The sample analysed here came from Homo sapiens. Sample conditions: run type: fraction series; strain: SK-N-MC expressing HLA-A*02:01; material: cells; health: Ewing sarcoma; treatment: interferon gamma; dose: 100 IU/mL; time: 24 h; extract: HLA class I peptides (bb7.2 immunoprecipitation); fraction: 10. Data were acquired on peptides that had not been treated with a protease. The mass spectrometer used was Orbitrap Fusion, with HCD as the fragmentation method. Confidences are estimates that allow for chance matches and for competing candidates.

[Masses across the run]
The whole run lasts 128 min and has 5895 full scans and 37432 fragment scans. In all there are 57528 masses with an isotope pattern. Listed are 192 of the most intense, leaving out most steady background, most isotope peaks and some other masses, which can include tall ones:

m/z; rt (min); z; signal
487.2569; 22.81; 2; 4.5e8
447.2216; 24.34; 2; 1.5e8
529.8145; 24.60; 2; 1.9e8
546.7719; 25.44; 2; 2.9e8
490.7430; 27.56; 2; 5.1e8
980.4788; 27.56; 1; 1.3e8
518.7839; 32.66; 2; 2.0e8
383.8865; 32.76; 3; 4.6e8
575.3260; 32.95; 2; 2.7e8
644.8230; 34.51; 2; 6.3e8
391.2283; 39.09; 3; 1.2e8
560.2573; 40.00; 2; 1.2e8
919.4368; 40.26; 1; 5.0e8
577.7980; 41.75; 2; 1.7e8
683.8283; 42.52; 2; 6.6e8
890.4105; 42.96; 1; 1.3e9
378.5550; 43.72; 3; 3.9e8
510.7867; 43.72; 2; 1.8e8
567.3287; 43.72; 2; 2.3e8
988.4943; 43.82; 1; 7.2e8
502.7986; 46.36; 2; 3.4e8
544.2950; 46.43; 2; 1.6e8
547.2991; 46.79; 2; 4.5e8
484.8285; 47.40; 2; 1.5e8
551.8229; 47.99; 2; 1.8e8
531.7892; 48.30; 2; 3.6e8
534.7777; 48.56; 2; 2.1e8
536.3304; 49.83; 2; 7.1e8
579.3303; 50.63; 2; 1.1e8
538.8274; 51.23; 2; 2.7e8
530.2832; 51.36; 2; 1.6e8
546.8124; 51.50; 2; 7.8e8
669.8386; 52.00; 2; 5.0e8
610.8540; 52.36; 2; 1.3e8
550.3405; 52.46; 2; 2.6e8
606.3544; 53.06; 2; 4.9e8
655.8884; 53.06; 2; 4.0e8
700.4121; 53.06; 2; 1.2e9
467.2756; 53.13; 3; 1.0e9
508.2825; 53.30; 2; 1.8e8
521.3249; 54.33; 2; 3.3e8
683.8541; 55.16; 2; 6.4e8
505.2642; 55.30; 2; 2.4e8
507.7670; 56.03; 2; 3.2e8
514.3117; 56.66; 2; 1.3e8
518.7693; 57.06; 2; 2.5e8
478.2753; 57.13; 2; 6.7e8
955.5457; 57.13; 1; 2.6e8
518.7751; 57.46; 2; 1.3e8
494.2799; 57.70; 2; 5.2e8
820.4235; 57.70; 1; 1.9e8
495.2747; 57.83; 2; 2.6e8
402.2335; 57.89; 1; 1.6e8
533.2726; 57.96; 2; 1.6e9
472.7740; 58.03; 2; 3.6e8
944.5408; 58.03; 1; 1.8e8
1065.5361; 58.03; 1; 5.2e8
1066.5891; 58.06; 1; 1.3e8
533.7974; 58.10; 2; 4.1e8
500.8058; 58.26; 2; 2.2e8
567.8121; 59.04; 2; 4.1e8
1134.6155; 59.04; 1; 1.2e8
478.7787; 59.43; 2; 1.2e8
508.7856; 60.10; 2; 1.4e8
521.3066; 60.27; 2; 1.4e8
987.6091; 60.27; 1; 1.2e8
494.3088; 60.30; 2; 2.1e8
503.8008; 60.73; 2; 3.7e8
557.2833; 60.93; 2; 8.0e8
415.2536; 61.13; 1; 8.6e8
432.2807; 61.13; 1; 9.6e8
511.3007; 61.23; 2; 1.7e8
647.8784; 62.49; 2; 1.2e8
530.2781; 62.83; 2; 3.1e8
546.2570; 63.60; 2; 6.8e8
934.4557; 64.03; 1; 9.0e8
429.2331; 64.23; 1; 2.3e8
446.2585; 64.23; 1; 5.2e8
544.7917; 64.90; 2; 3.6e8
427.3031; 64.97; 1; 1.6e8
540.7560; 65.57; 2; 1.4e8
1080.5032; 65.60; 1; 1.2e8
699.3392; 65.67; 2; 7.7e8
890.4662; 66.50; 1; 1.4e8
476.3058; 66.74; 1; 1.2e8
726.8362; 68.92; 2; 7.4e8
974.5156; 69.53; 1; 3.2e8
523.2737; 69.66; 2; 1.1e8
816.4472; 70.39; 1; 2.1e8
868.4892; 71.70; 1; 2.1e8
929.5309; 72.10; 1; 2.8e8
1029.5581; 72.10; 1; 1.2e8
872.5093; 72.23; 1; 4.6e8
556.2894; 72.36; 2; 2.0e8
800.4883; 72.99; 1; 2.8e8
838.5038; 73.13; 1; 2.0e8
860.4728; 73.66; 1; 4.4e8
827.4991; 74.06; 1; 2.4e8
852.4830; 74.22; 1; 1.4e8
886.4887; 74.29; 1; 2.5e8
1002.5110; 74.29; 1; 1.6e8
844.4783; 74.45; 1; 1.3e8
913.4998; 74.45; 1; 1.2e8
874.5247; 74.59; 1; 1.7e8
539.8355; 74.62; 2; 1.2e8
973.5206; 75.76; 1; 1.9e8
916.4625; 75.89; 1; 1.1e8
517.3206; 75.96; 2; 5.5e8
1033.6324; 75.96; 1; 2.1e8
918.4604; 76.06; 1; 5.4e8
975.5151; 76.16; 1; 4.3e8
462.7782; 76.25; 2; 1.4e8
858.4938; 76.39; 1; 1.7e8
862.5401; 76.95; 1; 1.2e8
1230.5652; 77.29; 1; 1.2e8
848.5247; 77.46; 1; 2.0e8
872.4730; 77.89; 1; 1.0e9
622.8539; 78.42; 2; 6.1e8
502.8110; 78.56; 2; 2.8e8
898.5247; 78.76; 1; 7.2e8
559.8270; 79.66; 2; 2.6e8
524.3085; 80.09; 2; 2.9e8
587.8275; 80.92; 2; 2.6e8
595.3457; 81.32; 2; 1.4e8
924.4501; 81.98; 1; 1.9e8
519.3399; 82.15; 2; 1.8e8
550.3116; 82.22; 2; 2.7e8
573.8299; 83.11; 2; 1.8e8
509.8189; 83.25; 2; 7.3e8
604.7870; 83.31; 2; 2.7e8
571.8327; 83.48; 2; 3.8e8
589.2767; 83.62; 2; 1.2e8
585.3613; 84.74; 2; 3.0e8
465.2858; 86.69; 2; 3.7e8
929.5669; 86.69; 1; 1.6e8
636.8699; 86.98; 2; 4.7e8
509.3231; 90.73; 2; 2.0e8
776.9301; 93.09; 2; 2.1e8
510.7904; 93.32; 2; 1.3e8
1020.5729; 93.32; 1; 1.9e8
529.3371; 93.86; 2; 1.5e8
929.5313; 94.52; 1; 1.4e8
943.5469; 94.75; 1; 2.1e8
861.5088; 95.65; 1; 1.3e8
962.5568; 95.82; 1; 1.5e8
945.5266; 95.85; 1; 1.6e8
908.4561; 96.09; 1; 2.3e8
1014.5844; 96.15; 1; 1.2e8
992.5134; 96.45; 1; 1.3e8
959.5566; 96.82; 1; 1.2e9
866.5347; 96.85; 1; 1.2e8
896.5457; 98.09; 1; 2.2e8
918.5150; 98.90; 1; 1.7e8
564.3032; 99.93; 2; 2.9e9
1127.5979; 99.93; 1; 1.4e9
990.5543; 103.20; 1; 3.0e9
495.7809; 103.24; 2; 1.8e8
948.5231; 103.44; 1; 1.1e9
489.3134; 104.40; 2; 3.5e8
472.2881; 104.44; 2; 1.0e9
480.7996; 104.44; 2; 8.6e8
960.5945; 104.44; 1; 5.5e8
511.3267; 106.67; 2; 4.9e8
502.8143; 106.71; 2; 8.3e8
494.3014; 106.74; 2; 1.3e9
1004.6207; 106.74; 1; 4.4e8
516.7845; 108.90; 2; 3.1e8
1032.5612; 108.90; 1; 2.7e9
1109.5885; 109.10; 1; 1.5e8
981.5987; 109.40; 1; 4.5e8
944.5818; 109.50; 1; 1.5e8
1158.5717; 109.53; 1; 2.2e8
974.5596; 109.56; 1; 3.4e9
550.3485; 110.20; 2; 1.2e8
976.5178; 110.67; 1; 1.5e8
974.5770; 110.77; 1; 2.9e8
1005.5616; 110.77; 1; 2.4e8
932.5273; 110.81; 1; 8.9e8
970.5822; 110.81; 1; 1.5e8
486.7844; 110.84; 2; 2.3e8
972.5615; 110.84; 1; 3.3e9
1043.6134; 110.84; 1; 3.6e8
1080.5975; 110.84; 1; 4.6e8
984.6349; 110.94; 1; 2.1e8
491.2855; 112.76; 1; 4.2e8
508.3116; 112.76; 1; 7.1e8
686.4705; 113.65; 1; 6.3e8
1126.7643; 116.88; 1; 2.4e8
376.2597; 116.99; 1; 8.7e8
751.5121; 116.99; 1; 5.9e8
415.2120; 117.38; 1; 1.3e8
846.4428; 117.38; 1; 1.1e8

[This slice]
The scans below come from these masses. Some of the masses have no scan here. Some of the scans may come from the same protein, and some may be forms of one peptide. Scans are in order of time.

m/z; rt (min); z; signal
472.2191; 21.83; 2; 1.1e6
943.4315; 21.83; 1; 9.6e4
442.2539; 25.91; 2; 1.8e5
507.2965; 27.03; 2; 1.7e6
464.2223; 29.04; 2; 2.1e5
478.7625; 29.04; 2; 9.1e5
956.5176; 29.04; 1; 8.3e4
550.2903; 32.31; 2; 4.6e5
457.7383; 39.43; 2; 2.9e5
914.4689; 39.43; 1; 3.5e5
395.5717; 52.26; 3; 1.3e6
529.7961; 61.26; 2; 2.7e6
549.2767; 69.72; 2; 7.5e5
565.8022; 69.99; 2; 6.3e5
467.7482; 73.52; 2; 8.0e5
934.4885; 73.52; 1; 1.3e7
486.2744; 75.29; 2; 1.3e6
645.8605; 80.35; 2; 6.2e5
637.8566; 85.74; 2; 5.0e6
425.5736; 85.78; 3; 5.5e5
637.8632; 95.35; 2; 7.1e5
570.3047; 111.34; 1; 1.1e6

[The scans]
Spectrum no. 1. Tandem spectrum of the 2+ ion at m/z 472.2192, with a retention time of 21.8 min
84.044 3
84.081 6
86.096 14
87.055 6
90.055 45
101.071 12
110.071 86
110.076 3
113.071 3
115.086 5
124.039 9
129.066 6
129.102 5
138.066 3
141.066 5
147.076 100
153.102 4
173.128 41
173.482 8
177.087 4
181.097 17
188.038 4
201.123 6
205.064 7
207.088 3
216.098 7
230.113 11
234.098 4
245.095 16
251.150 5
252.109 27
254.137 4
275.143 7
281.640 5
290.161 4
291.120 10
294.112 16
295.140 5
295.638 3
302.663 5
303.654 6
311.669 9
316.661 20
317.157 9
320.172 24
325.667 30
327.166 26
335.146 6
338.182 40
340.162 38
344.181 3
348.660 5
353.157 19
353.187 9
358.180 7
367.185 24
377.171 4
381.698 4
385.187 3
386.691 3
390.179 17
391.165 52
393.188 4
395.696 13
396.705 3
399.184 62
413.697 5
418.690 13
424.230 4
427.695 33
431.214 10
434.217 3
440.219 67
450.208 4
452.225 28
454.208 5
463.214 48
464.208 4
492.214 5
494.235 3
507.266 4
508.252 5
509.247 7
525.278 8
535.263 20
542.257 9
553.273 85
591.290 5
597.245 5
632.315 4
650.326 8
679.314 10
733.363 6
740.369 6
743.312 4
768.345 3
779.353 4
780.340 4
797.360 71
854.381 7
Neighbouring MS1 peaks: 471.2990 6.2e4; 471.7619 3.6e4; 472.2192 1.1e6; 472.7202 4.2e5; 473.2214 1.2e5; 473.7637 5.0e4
Peptide: SLHNTPM[+15.9949]GA - 99%
What each peak is:
mz,ion
86.096,immonium L/I
87.055,immonium N
90.055,y1
110.071,immonium H
129.066,y2-18
147.076,y2
173.128,a2
201.123,b2
205.064,int M[+15.9949]G
216.098,int NT
230.113,y3-64
245.095,int PM[+15.9949]
251.150,int LH
252.109,int HN
294.112,y3
316.661,b6-18^2+
317.157,b6-17^2+
320.172,b3-18
325.667,b6^2+
327.166,y4-64
335.146,int HNT-18
338.182,b3
353.157,int HNT
390.179,b7-18^2+
391.165,y4
399.184,b7^2+
418.690,b8-18^2+
424.230,a4
427.695,b8^2+
434.217,b4-18
440.219,p-64^2+
450.208,int HNTP
452.225,b4
463.214,p-18^2+
492.214,y5
525.278,a5
535.263,b5-18
542.257,y6-64
553.273,b5
632.315,b6-18
650.326,b6
679.314,y7-64
733.363,b7-64
743.312,y7
779.353,b7-18
780.340,b7-17
797.360,b7
854.381,b8

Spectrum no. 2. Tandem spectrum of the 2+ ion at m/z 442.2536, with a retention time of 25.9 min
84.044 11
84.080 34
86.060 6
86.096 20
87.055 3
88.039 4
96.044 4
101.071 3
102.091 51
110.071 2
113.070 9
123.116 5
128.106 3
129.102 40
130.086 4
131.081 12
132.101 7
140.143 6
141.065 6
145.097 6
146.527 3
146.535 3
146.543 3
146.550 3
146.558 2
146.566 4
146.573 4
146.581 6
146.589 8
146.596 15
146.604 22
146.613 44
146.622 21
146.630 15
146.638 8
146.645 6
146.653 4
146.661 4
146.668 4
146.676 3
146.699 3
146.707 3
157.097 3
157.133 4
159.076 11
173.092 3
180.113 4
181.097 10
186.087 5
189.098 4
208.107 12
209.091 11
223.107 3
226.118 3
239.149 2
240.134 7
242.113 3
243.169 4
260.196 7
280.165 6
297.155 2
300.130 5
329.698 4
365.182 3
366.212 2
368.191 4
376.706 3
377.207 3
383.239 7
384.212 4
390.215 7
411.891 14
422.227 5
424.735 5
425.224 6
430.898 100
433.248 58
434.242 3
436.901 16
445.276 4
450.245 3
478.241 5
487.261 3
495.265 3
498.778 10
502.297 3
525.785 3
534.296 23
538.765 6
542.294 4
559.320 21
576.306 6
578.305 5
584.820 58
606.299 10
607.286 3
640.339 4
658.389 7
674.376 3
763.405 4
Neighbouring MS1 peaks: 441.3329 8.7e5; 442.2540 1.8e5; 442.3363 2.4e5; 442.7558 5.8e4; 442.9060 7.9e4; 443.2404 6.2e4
Peptide: QPVGGGQKL - 95%
What each peak is:
mz,ion
84.044,immonium Q-17
84.080,immonium K-17
86.096,immonium L/I
101.071,a1
132.101,y1
208.107,b2-18
209.091,b2-17
226.118,b2
243.169,y2-17
260.196,y2
280.165,y6^2+
300.130,int GGGQ
329.698,y7^2+
365.182,b4-17
368.191,b8-17^2+
376.706,b8^2+
433.248,p-18^2+
445.276,y4
478.241,b6-18
502.297,y5
542.294,y6-17
559.320,y6
606.299,b7-18
607.286,b7-17
658.389,y7

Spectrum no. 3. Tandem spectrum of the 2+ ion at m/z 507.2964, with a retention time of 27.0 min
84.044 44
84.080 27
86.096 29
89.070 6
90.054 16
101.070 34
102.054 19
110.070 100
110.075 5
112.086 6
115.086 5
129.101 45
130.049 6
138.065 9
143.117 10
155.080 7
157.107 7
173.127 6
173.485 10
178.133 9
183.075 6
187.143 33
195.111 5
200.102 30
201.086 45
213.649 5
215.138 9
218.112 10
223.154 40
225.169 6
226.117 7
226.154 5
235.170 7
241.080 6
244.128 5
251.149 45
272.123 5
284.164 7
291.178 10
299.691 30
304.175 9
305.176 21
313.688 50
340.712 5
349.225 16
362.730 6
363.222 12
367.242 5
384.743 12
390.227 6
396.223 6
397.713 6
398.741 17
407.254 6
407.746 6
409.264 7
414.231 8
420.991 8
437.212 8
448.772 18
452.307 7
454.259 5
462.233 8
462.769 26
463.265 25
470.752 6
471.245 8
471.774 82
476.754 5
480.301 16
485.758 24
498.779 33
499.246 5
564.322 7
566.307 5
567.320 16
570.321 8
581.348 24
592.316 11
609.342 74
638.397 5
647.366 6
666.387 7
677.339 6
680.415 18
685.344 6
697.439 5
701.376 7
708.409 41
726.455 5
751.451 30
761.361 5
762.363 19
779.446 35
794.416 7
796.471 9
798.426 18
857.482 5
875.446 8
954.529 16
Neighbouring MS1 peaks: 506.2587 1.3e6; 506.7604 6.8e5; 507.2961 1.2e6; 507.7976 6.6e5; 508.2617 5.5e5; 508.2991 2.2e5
Peptide: RLRAEVAQA - 90%
What each peak is:
mz,ion
84.044,immonium E-18
86.096,immonium L/I
90.054,y1
101.070,immonium Q
102.054,immonium E
112.086,immonium R-17
200.102,y2-18
201.086,y2-17
218.112,y2
272.123,y3-17
305.176,b5-17^2+
313.688,b5^2+
363.222,b6^2+
390.227,b7-17^2+
398.741,b7^2+
409.264,b3-17
454.259,b8-17^2+
462.769,b8^2+
480.301,b4-17
498.779,p-17^2+
499.246,y5-18
609.342,b5-17
708.409,b6-17
779.446,b7-17
796.471,b7
857.482,y8

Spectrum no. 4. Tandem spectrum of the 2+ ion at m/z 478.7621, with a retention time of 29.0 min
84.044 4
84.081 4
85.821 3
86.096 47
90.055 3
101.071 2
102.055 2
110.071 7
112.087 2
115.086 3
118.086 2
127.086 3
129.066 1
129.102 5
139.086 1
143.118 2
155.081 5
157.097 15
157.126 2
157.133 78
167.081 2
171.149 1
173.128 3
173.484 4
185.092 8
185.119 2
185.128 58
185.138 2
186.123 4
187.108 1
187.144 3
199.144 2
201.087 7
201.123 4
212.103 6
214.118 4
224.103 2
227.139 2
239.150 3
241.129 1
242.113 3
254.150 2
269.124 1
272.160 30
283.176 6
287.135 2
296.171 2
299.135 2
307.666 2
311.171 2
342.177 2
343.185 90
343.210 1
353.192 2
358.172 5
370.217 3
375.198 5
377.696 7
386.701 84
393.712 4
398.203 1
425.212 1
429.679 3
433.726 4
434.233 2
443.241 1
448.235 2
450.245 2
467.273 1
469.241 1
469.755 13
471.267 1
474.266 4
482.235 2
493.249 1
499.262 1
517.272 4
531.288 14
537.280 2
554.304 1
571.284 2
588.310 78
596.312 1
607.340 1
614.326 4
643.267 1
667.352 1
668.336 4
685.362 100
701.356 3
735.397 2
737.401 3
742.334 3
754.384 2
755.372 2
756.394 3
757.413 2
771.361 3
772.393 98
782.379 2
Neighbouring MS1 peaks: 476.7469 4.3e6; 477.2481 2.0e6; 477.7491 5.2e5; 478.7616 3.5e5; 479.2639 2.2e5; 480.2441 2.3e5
Peptide: AISPGGVREA - 99%
What each peak is:
mz,ion
84.044,immonium E-18
86.096,immonium L/I
90.055,y1
102.055,immonium E
112.087,immonium R-17
127.086,int PG-28
129.102,int GV-28
155.081,int PG
157.097,int GV
157.133,a2
167.081,int SP-18
173.128,int IS-28
185.092,int SP
185.128,b2
201.087,y2-18
201.123,int IS
212.103,int PGG
214.118,int GGV
224.103,int SPG-18
242.113,int SPG
254.150,b3-18
272.160,b3
299.135,int SPGG
311.171,int PGGV
343.185,y7^2+
358.172,y3-17
370.217,int GGVR
375.198,y3
377.696,y8-18^2+
386.701,y8^2+
434.233,b9^2+
443.241,y9^2+
467.273,int PGGVR
469.755,p-18^2+
474.266,y4
531.288,y5
571.284,y6-17
588.310,y6
596.312,int PGGVRE
667.352,y7-18
668.336,y7-17
685.362,y7
754.384,y8-18
755.372,y8-17
772.393,y8

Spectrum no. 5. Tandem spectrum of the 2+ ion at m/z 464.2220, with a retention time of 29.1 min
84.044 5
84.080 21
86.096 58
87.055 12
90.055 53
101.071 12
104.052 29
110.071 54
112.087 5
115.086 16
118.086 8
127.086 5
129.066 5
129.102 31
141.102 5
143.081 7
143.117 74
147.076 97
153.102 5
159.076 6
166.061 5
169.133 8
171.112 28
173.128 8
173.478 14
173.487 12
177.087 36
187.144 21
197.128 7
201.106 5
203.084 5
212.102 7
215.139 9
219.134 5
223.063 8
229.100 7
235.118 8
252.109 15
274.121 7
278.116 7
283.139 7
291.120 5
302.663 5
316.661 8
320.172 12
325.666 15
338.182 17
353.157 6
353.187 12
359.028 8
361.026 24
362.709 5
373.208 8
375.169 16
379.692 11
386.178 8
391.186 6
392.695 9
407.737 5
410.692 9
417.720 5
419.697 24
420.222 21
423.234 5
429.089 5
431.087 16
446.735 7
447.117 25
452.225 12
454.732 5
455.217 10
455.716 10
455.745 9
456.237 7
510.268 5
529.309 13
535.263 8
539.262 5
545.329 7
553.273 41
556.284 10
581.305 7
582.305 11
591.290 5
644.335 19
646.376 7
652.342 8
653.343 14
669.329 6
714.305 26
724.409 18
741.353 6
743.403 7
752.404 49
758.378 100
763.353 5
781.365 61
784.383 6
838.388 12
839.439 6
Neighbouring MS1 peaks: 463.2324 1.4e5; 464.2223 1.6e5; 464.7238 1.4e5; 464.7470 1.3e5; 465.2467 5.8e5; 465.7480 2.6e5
Against scan 1, the neutral mass is about 15.99 Da lighter. Recurring here: that scan's b3, b4, b5, b6^2+, y1 and y2. Shifted by that mass, divided by the ion's charge: scan 1's b7 to 781.365, b7^2+ to 391.186, b8 to 838.388, b8^2+ to 419.697, y3 to 278.116.
Peptide: SLHNTPMGA - 99%
What each peak is:
mz,ion
86.096,immonium L/I
87.055,immonium N
90.055,y1
104.052,immonium M
110.071,immonium H
129.066,y2-18
147.076,y2
173.128,a2
278.116,y3
316.661,b6-18^2+
320.172,b3-18
325.666,b6^2+
338.182,b3
353.157,int HNT
375.169,y4
391.186,b7^2+
410.692,b8-18^2+
419.697,b8^2+
452.225,b4
455.217,p-18^2+
455.716,p-18^2+ isotope
535.263,b5-18
553.273,b5
763.353,b7-18
781.365,b7
838.388,b8
Probably co-isolated: AAMAASPHAV (2+, m/z 463.23): y1 118.086, b2 143.081, b3 274.121, y4 423.234, y5 510.268, y6 581.305, y7 652.342

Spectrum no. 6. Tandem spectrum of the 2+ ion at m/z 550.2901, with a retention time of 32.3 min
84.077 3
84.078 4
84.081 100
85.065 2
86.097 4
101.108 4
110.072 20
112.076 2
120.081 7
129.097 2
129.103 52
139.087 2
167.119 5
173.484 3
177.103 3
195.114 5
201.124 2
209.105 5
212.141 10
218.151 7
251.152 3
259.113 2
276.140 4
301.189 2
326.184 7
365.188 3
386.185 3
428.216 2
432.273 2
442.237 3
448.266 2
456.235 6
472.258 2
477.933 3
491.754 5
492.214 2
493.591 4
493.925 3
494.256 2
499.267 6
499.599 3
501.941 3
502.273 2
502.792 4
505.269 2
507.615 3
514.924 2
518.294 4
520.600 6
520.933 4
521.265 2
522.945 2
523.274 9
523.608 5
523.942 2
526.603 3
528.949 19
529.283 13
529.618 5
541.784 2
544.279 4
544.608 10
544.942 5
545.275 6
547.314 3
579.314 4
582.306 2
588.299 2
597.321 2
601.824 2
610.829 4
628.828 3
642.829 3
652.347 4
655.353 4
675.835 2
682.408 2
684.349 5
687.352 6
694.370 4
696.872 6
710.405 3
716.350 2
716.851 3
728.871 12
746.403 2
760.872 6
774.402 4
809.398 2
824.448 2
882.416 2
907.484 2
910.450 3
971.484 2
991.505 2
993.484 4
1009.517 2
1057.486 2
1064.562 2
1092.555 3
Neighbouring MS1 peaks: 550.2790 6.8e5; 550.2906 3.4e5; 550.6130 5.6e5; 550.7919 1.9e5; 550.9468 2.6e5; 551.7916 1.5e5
Peptide: KM[+15.9949]TFHIHAV - 90%
What each peak is:
mz,ion
84.081,immonium K-17
86.097,immonium L/I
101.108,a1
110.072,immonium H
120.081,immonium F
212.141,b2-64
259.113,b2-17
276.140,b2
326.184,y3
456.235,b7^2+
491.754,b8^2+
518.294,p-64^2+
541.784,p-17^2+
597.321,b5-64
710.405,b6-64
746.403,a6
774.402,b6
824.448,y7
907.484,y8-64
971.484,y8

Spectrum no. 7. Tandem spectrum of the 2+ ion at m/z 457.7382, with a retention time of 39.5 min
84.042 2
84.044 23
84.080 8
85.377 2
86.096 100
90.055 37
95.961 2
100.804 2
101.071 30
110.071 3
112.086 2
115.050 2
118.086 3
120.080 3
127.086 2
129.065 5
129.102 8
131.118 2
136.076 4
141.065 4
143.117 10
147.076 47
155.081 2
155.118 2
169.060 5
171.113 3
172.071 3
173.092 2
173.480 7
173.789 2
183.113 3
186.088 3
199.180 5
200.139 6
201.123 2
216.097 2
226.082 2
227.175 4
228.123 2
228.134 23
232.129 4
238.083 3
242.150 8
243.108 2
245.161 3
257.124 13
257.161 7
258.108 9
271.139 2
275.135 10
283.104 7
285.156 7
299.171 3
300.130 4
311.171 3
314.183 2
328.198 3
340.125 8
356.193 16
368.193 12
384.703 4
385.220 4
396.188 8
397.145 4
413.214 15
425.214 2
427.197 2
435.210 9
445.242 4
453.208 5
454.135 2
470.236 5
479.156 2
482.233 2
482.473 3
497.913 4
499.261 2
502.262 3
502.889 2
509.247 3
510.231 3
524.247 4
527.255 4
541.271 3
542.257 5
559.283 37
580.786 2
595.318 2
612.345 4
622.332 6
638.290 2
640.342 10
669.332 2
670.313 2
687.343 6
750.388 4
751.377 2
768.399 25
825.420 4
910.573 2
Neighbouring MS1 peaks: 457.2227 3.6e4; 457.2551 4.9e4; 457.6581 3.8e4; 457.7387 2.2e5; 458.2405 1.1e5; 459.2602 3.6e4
Peptide: GGIQGGGIQGA - 99%
What each peak is:
mz,ion
84.044,immonium Q-17
86.096,immonium L/I
90.055,y1
101.071,immonium Q
115.050,b2
129.065,y2-18
143.117,int GI-28
147.076,y2
171.113,int GI
172.071,int GGG
186.088,int QG
200.139,a3
228.134,b3
242.150,int IQ
243.108,int QGG
257.124,y3-18
258.108,y3-17
275.135,y3
285.156,int GGGI
299.171,int GIQ
300.130,int QGGG
328.198,a4
356.193,b4
385.220,a5
396.188,b5-17
413.214,b5
445.242,y5
453.208,b6-17
470.236,b6
499.261,a7
502.262,y6
509.247,b7-18
510.231,b7-17
527.255,b7
542.257,y7-17
559.283,y7
612.345,a8
622.332,b8-18
640.342,b8
670.313,y8-17
687.343,y8
750.388,b9-18
751.377,b9-17
768.399,b9
825.420,b10

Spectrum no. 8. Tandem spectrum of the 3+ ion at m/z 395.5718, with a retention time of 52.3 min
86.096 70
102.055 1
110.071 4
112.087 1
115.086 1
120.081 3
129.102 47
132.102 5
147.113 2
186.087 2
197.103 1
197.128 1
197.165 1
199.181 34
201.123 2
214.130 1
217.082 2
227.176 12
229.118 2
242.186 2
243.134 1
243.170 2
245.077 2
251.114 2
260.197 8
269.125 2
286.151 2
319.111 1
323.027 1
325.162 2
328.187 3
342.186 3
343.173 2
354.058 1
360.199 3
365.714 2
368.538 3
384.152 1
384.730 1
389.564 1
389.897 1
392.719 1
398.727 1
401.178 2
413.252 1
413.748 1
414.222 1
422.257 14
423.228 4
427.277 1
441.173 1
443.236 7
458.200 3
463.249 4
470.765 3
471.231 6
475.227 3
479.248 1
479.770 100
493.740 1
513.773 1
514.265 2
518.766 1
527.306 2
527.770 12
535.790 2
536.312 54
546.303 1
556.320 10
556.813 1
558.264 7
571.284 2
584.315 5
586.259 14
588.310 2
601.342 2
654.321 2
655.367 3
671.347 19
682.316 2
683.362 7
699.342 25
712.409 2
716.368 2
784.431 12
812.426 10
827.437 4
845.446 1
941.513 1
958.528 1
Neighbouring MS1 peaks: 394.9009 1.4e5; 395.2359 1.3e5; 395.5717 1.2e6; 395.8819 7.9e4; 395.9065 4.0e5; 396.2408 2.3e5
Peptide: ILLNNSERLL - 95%
What each peak is:
mz,ion
86.096,immonium L/I
102.055,immonium E
112.087,immonium R-17
132.102,y1
199.181,a2
217.082,int SE
227.176,b2
286.151,int ER
389.564,p-18^3+
389.897,p-17^3+
414.222,y7-18^2+
423.228,y7^2+
470.765,b8^2+
479.770,y8^2+
527.306,b9^2+
536.312,y9^2+
827.437,y7-18
845.446,y7
941.513,y8-17
958.528,y8

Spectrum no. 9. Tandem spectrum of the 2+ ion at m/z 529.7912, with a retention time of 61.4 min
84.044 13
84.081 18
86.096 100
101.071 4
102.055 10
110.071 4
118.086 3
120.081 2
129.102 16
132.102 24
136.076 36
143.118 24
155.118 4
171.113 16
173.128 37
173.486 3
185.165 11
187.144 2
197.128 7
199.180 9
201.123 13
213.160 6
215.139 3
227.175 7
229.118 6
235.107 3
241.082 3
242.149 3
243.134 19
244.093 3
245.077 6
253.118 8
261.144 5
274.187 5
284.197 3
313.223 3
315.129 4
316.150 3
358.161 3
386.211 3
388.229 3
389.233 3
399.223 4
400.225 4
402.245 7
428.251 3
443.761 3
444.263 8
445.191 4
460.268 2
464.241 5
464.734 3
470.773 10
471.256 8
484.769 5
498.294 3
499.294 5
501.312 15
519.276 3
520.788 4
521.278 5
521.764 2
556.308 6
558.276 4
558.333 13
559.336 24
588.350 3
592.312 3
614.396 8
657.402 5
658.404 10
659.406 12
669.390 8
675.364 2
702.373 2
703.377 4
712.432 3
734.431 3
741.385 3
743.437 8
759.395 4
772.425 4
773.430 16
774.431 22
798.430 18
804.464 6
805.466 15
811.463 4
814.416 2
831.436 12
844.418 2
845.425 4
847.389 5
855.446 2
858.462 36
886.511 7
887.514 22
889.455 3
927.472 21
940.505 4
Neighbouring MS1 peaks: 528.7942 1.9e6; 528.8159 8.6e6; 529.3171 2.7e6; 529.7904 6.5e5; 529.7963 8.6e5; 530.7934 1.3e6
Peptide: KIADQLEEL - 95%
What each peak is:
mz,ion
84.044,immonium E-18
84.081,immonium K-17
86.096,immonium L/I
101.071,immonium Q
102.055,immonium E
132.102,y1
243.134,y2-18
261.144,y2
313.223,b3
315.129,int ADQ
428.251,b4
464.241,b8^2+
520.788,p-18^2+
521.278,p-17^2+
556.308,b5
669.390,b6
798.430,b7
927.472,b8
Probably co-isolated: SIDEIVQRV (2+, m/z 529.80): y1 118.086, b2 201.123, y2 274.187, b3 316.150, y3 402.245, b4 445.191, y4 501.312, b5 558.276, y5 614.396, y6 743.437, y7 858.462

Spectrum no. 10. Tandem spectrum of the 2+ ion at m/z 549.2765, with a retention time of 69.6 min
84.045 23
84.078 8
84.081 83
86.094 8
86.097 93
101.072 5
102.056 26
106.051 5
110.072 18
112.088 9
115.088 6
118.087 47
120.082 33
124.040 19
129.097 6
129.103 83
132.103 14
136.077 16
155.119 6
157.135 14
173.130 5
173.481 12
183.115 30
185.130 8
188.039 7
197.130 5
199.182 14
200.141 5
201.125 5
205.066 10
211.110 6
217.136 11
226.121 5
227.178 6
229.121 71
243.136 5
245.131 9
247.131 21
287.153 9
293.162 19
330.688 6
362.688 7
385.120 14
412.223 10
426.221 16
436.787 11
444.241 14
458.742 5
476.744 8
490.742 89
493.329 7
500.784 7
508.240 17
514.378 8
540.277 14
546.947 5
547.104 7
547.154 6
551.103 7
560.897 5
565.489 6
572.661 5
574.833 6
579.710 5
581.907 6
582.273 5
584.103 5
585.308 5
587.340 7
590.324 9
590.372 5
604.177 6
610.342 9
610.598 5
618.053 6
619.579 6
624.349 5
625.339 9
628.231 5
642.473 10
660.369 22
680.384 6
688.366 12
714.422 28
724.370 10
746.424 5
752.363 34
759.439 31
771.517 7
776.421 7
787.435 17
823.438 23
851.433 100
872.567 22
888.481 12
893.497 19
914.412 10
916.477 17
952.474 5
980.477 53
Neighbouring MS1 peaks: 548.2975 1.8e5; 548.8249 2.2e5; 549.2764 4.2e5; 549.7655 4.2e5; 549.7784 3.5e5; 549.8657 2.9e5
Peptide: GM[+15.9949]FRPFVEV - 99%
What each peak is:
mz,ion
84.045,immonium E-18
102.056,immonium E
112.088,immonium R-17
118.087,y1
120.082,immonium F
205.066,b2
229.121,y2-18
247.131,y2
426.221,b7^2+
444.241,b4-64
490.742,b8^2+
508.240,b4
540.277,p-18^2+
590.324,y5
688.366,b6-64
724.370,a6
746.424,y6
752.363,b6
787.435,b7-64
823.438,a7
851.433,b7
893.497,y7
916.477,b8-64
980.477,b8

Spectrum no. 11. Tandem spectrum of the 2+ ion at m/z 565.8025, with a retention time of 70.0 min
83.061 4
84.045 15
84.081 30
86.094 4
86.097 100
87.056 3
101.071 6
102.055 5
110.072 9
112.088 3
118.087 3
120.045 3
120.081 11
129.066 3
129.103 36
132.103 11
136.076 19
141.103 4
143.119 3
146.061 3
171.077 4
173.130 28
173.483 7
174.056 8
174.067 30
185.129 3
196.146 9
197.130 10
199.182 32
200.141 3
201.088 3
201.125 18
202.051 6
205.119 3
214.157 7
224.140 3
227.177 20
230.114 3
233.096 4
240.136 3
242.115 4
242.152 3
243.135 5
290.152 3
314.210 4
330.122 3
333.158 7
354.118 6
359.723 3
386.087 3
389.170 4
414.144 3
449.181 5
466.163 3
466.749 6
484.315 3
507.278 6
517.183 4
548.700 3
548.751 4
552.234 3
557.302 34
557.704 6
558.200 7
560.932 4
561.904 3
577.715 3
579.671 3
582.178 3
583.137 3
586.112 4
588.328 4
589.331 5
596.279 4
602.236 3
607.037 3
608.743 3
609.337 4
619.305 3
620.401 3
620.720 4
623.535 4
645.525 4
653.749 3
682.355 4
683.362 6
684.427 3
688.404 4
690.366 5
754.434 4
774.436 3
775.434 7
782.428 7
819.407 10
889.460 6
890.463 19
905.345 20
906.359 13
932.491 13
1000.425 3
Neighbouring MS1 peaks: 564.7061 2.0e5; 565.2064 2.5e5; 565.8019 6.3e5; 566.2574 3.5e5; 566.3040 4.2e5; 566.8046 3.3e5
Peptide: no reliable match

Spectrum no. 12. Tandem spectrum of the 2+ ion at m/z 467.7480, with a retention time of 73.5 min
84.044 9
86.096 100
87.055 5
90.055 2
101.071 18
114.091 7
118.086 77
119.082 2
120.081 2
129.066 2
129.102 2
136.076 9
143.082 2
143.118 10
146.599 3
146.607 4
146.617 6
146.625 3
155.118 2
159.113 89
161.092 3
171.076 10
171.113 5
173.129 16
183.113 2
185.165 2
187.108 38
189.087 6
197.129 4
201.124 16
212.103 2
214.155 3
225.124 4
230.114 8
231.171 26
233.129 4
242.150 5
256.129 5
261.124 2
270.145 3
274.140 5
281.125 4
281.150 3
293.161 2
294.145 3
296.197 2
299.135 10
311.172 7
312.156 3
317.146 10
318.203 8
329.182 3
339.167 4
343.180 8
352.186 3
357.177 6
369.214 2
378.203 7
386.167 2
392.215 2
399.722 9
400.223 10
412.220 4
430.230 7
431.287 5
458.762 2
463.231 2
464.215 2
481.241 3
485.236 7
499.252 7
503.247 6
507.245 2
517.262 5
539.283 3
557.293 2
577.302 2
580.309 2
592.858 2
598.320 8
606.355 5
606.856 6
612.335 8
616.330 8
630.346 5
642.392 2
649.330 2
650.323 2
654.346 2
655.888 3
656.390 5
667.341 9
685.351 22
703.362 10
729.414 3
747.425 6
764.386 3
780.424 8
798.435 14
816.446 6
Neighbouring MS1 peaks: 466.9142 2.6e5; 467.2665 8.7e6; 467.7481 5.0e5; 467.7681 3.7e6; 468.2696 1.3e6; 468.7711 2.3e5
Peptide: GLASVEPYV - 90% / LSQDLPYV - 10%
The fragments do not clearly separate these candidates.
What each peak is (top candidate):
mz,ion
84.044,immonium E-18
86.096,immonium L/I
118.086,y1
136.076,immonium Y
143.118,a2
171.113,b2
214.155,a3
242.150,b3
281.150,y2
311.172,b4-18
329.182,b4
378.203,y3
507.245,y4
539.283,b6-18
557.293,b6
654.346,b7
764.386,y7

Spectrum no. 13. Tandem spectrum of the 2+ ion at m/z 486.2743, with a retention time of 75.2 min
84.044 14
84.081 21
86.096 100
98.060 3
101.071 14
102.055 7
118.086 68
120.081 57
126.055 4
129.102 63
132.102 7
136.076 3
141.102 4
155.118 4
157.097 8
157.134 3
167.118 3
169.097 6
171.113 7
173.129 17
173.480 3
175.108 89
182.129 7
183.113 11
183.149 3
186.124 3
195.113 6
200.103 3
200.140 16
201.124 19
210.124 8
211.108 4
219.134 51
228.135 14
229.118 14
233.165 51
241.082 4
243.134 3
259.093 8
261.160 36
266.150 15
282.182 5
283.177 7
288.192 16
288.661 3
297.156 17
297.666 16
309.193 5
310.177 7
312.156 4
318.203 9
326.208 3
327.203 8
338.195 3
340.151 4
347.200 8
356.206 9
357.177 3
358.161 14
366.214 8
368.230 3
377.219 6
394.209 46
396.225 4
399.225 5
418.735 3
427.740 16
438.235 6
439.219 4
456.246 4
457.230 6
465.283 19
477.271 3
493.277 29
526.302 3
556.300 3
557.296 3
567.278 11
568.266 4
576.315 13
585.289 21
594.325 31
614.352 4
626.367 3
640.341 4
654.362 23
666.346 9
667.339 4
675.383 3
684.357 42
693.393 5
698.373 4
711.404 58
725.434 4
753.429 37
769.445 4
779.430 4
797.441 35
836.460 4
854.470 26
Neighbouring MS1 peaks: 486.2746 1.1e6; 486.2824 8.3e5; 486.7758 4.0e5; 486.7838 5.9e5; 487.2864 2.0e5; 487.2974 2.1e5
Peptide: QVVEEVIGV - 99%
What each peak is:
mz,ion
84.044,immonium E-18
86.096,immonium L/I
101.071,a1
102.055,immonium E
118.086,y1
157.097,y2-18
175.108,y2
200.140,a2
210.124,b2-18
211.108,b2-17
228.135,b2
288.192,y3
309.193,b3-18
310.177,b3-17
327.203,b3
340.151,int VEE-18
358.161,int VEE
399.225,int EVIG
438.235,b4-18
439.219,b4-17
456.246,b4
457.230,int VVEE
477.271,p-18^2+
557.296,a5
567.278,b5-18
568.266,b5-17
585.289,b5
666.346,b6-18
684.357,b6
769.445,a7
779.430,b7-18
797.441,b7
836.460,b8-18
854.470,b8
Probably co-isolated: FLPPAQVTV (2+, m/z 486.28): y2 219.134, b2 261.160, y3 318.203, b5 526.302, y6 614.352, b6 654.362, y7 711.404, b7 753.429

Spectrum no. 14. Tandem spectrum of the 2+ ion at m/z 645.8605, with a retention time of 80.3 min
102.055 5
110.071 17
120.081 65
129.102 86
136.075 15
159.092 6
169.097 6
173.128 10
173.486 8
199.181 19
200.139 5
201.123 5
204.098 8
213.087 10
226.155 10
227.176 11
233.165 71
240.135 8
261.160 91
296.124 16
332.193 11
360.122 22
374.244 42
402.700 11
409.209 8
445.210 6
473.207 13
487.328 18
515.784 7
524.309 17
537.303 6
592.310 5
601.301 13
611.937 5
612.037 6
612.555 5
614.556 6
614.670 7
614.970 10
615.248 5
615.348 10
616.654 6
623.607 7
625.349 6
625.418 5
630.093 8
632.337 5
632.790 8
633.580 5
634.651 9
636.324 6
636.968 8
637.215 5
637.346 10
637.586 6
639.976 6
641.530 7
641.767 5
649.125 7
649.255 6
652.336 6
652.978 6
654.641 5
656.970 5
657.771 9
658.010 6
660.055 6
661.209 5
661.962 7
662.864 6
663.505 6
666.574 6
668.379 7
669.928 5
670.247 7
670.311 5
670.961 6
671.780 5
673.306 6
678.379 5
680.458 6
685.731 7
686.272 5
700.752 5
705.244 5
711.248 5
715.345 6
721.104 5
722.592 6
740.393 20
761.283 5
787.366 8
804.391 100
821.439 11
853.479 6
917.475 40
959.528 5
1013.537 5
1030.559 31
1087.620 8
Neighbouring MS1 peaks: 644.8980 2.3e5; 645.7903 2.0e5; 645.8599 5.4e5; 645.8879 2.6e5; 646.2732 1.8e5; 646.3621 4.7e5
Peptide: FLILPDM[+15.9949]LKNA - 99%
What each peak is:
mz,ion
120.081,immonium F
199.181,int LI-28
204.098,y2
213.087,int PD
227.176,int LI
233.165,a2
261.160,b2
332.193,y3
360.122,int PDM[+15.9949]
374.244,b3
402.700,y7^2+
473.207,int LPDM[+15.9949]
487.328,b4
515.784,y9^2+
592.310,y5
601.301,int PDM[+15.9949]LK
637.346,p-17^2+
715.345,int PDM[+15.9949]LKN
740.393,y7-64
787.366,y7-17
804.391,y7
853.479,y8-64
917.475,y8
959.528,b8
1013.537,y9-17
1030.559,y9
1087.620,b9

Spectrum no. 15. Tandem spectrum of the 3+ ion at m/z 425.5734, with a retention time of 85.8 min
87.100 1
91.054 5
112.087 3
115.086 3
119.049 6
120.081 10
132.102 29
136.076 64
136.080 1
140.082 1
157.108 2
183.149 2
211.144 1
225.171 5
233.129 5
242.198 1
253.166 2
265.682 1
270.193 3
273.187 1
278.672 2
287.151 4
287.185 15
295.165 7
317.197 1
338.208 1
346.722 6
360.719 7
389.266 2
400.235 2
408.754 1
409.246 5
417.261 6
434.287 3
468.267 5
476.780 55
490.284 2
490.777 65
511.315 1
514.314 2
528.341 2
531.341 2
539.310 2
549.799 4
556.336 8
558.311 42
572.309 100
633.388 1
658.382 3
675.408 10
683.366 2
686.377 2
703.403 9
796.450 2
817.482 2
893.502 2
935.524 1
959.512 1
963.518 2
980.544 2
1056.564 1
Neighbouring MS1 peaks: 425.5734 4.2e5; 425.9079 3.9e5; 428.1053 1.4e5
Peptide: RLFRFPYYL - 99%
What each peak is:
mz,ion
112.087,immonium R-17
120.081,immonium F
132.102,y1
136.076,immonium Y
242.198,a2
253.166,b2-17
270.193,b2
278.672,b4-17^2+
287.185,b4^2+
295.165,y2
360.719,b5^2+
389.266,a3
400.235,b3-17
409.246,b6^2+
417.261,b3
490.777,b7^2+
556.336,b4-17
572.309,b8^2+
703.403,b5-17
817.482,b6
963.518,b7-17
980.544,b7

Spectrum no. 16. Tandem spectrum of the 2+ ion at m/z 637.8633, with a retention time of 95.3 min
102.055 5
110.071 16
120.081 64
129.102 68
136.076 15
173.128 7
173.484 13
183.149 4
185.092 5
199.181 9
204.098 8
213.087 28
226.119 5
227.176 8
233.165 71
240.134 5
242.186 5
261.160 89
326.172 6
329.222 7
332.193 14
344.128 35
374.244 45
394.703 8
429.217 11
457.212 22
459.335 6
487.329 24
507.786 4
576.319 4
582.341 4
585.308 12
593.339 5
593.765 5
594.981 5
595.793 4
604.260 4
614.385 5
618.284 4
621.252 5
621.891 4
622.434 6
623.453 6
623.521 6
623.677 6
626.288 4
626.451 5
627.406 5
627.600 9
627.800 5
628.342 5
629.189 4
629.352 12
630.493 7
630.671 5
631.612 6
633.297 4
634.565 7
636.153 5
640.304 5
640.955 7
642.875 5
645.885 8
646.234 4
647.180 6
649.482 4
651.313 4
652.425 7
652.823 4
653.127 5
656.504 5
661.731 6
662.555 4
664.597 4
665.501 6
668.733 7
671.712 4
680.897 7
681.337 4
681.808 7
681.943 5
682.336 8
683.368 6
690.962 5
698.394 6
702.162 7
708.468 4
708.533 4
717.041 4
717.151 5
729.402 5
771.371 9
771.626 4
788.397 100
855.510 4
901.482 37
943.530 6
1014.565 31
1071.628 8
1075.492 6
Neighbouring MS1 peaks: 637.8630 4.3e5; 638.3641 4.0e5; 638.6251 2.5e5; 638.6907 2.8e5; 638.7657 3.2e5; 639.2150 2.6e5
Compared with scan 14, this peptide measures about 15.99 Da lighter. Recurring here: that scan's b2, b3, b4, y2 and y3. Moved by the same mass, divided by the ion's charge: that scan's b8 to 943.530, b9 to 1071.628, y5 to 576.319, y7 to 788.397, y7^2+ to 394.703.
Peptide: FLILPDMLKNA - 99%
What each peak is:
mz,ion
120.081,immonium F
185.092,int PD-28
199.181,int LI-28
204.098,y2
213.087,int PD
227.176,int LI
233.165,a2
242.186,int LK
261.160,b2
326.172,int LPD
332.193,y3
344.128,int PDM
374.244,b3
394.703,y7^2+
457.212,int LPDM
459.335,a4
487.329,b4
507.786,y9^2+
576.319,y5
585.308,int PDMLK
593.339,b10^2+
629.352,p-17^2+
771.371,y7-17
788.397,y7
901.482,y8
943.530,b8
1014.565,y9
1071.628,b9

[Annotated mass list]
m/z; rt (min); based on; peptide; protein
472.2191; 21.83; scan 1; SLHNTPM[+15.9949]GA; ABT1
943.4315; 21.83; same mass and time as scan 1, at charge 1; SLHNTPM[+15.9949]GA; ABT1
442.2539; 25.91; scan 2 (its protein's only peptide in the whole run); QPVGGGQKL; NOLC1 (rests on one peptide)
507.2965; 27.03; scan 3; RLRAEVAQA; ABT1
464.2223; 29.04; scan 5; SLHNTPMGA; ABT1
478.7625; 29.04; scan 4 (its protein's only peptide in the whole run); AISPGGVREA; TMEM68 (rests on one peptide)
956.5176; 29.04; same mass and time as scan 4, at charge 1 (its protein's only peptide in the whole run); AISPGGVREA; TMEM68 (rests on one peptide)
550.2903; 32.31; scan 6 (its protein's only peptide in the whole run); KM[+15.9949]TFHIHAV; DNAAF9 (rests on one peptide)
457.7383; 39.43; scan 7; GGIQGGGIQGA; CSTF2T
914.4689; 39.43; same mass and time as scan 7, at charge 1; GGIQGGGIQGA; CSTF2T
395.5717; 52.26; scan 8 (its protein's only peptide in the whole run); ILLNNSERLL; GLYATL1B (rests on one peptide)
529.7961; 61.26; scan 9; KIADQLEEL; BAG1
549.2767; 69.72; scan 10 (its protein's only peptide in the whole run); GM[+15.9949]FRPFVEV; UNC13B (rests on one peptide)
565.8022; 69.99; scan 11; no label; -
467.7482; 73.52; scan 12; GLASVEPYV; DHX57
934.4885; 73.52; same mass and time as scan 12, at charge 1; GLASVEPYV; DHX57
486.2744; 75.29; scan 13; QVVEEVIGV; BAG1
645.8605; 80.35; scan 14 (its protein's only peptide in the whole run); FLILPDM[+15.9949]LKNA; SNRPD3 (rests on one peptide)
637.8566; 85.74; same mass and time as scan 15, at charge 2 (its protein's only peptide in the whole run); RLFRFPYYL; ZNF579 (rests on one peptide)
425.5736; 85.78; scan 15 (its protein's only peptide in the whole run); RLFRFPYYL; ZNF579 (rests on one peptide)
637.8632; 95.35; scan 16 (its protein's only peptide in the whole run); FLILPDMLKNA; SNRPD3 (rests on one peptide)
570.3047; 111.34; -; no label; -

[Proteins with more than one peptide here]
- Scans 1, 3 and 5: 2 peptides of Activator of basal transcription 1 (ABT1, Q9ULW3). These scans cover residues 124-132 and 170-178 of its 272 residues.
- Scans 9 and 13: 2 peptides of BAG family molecular chaperone regulator 1 (BAG1, Q99933). These scans cover residues 175-183 and 242-250 of its 345 residues.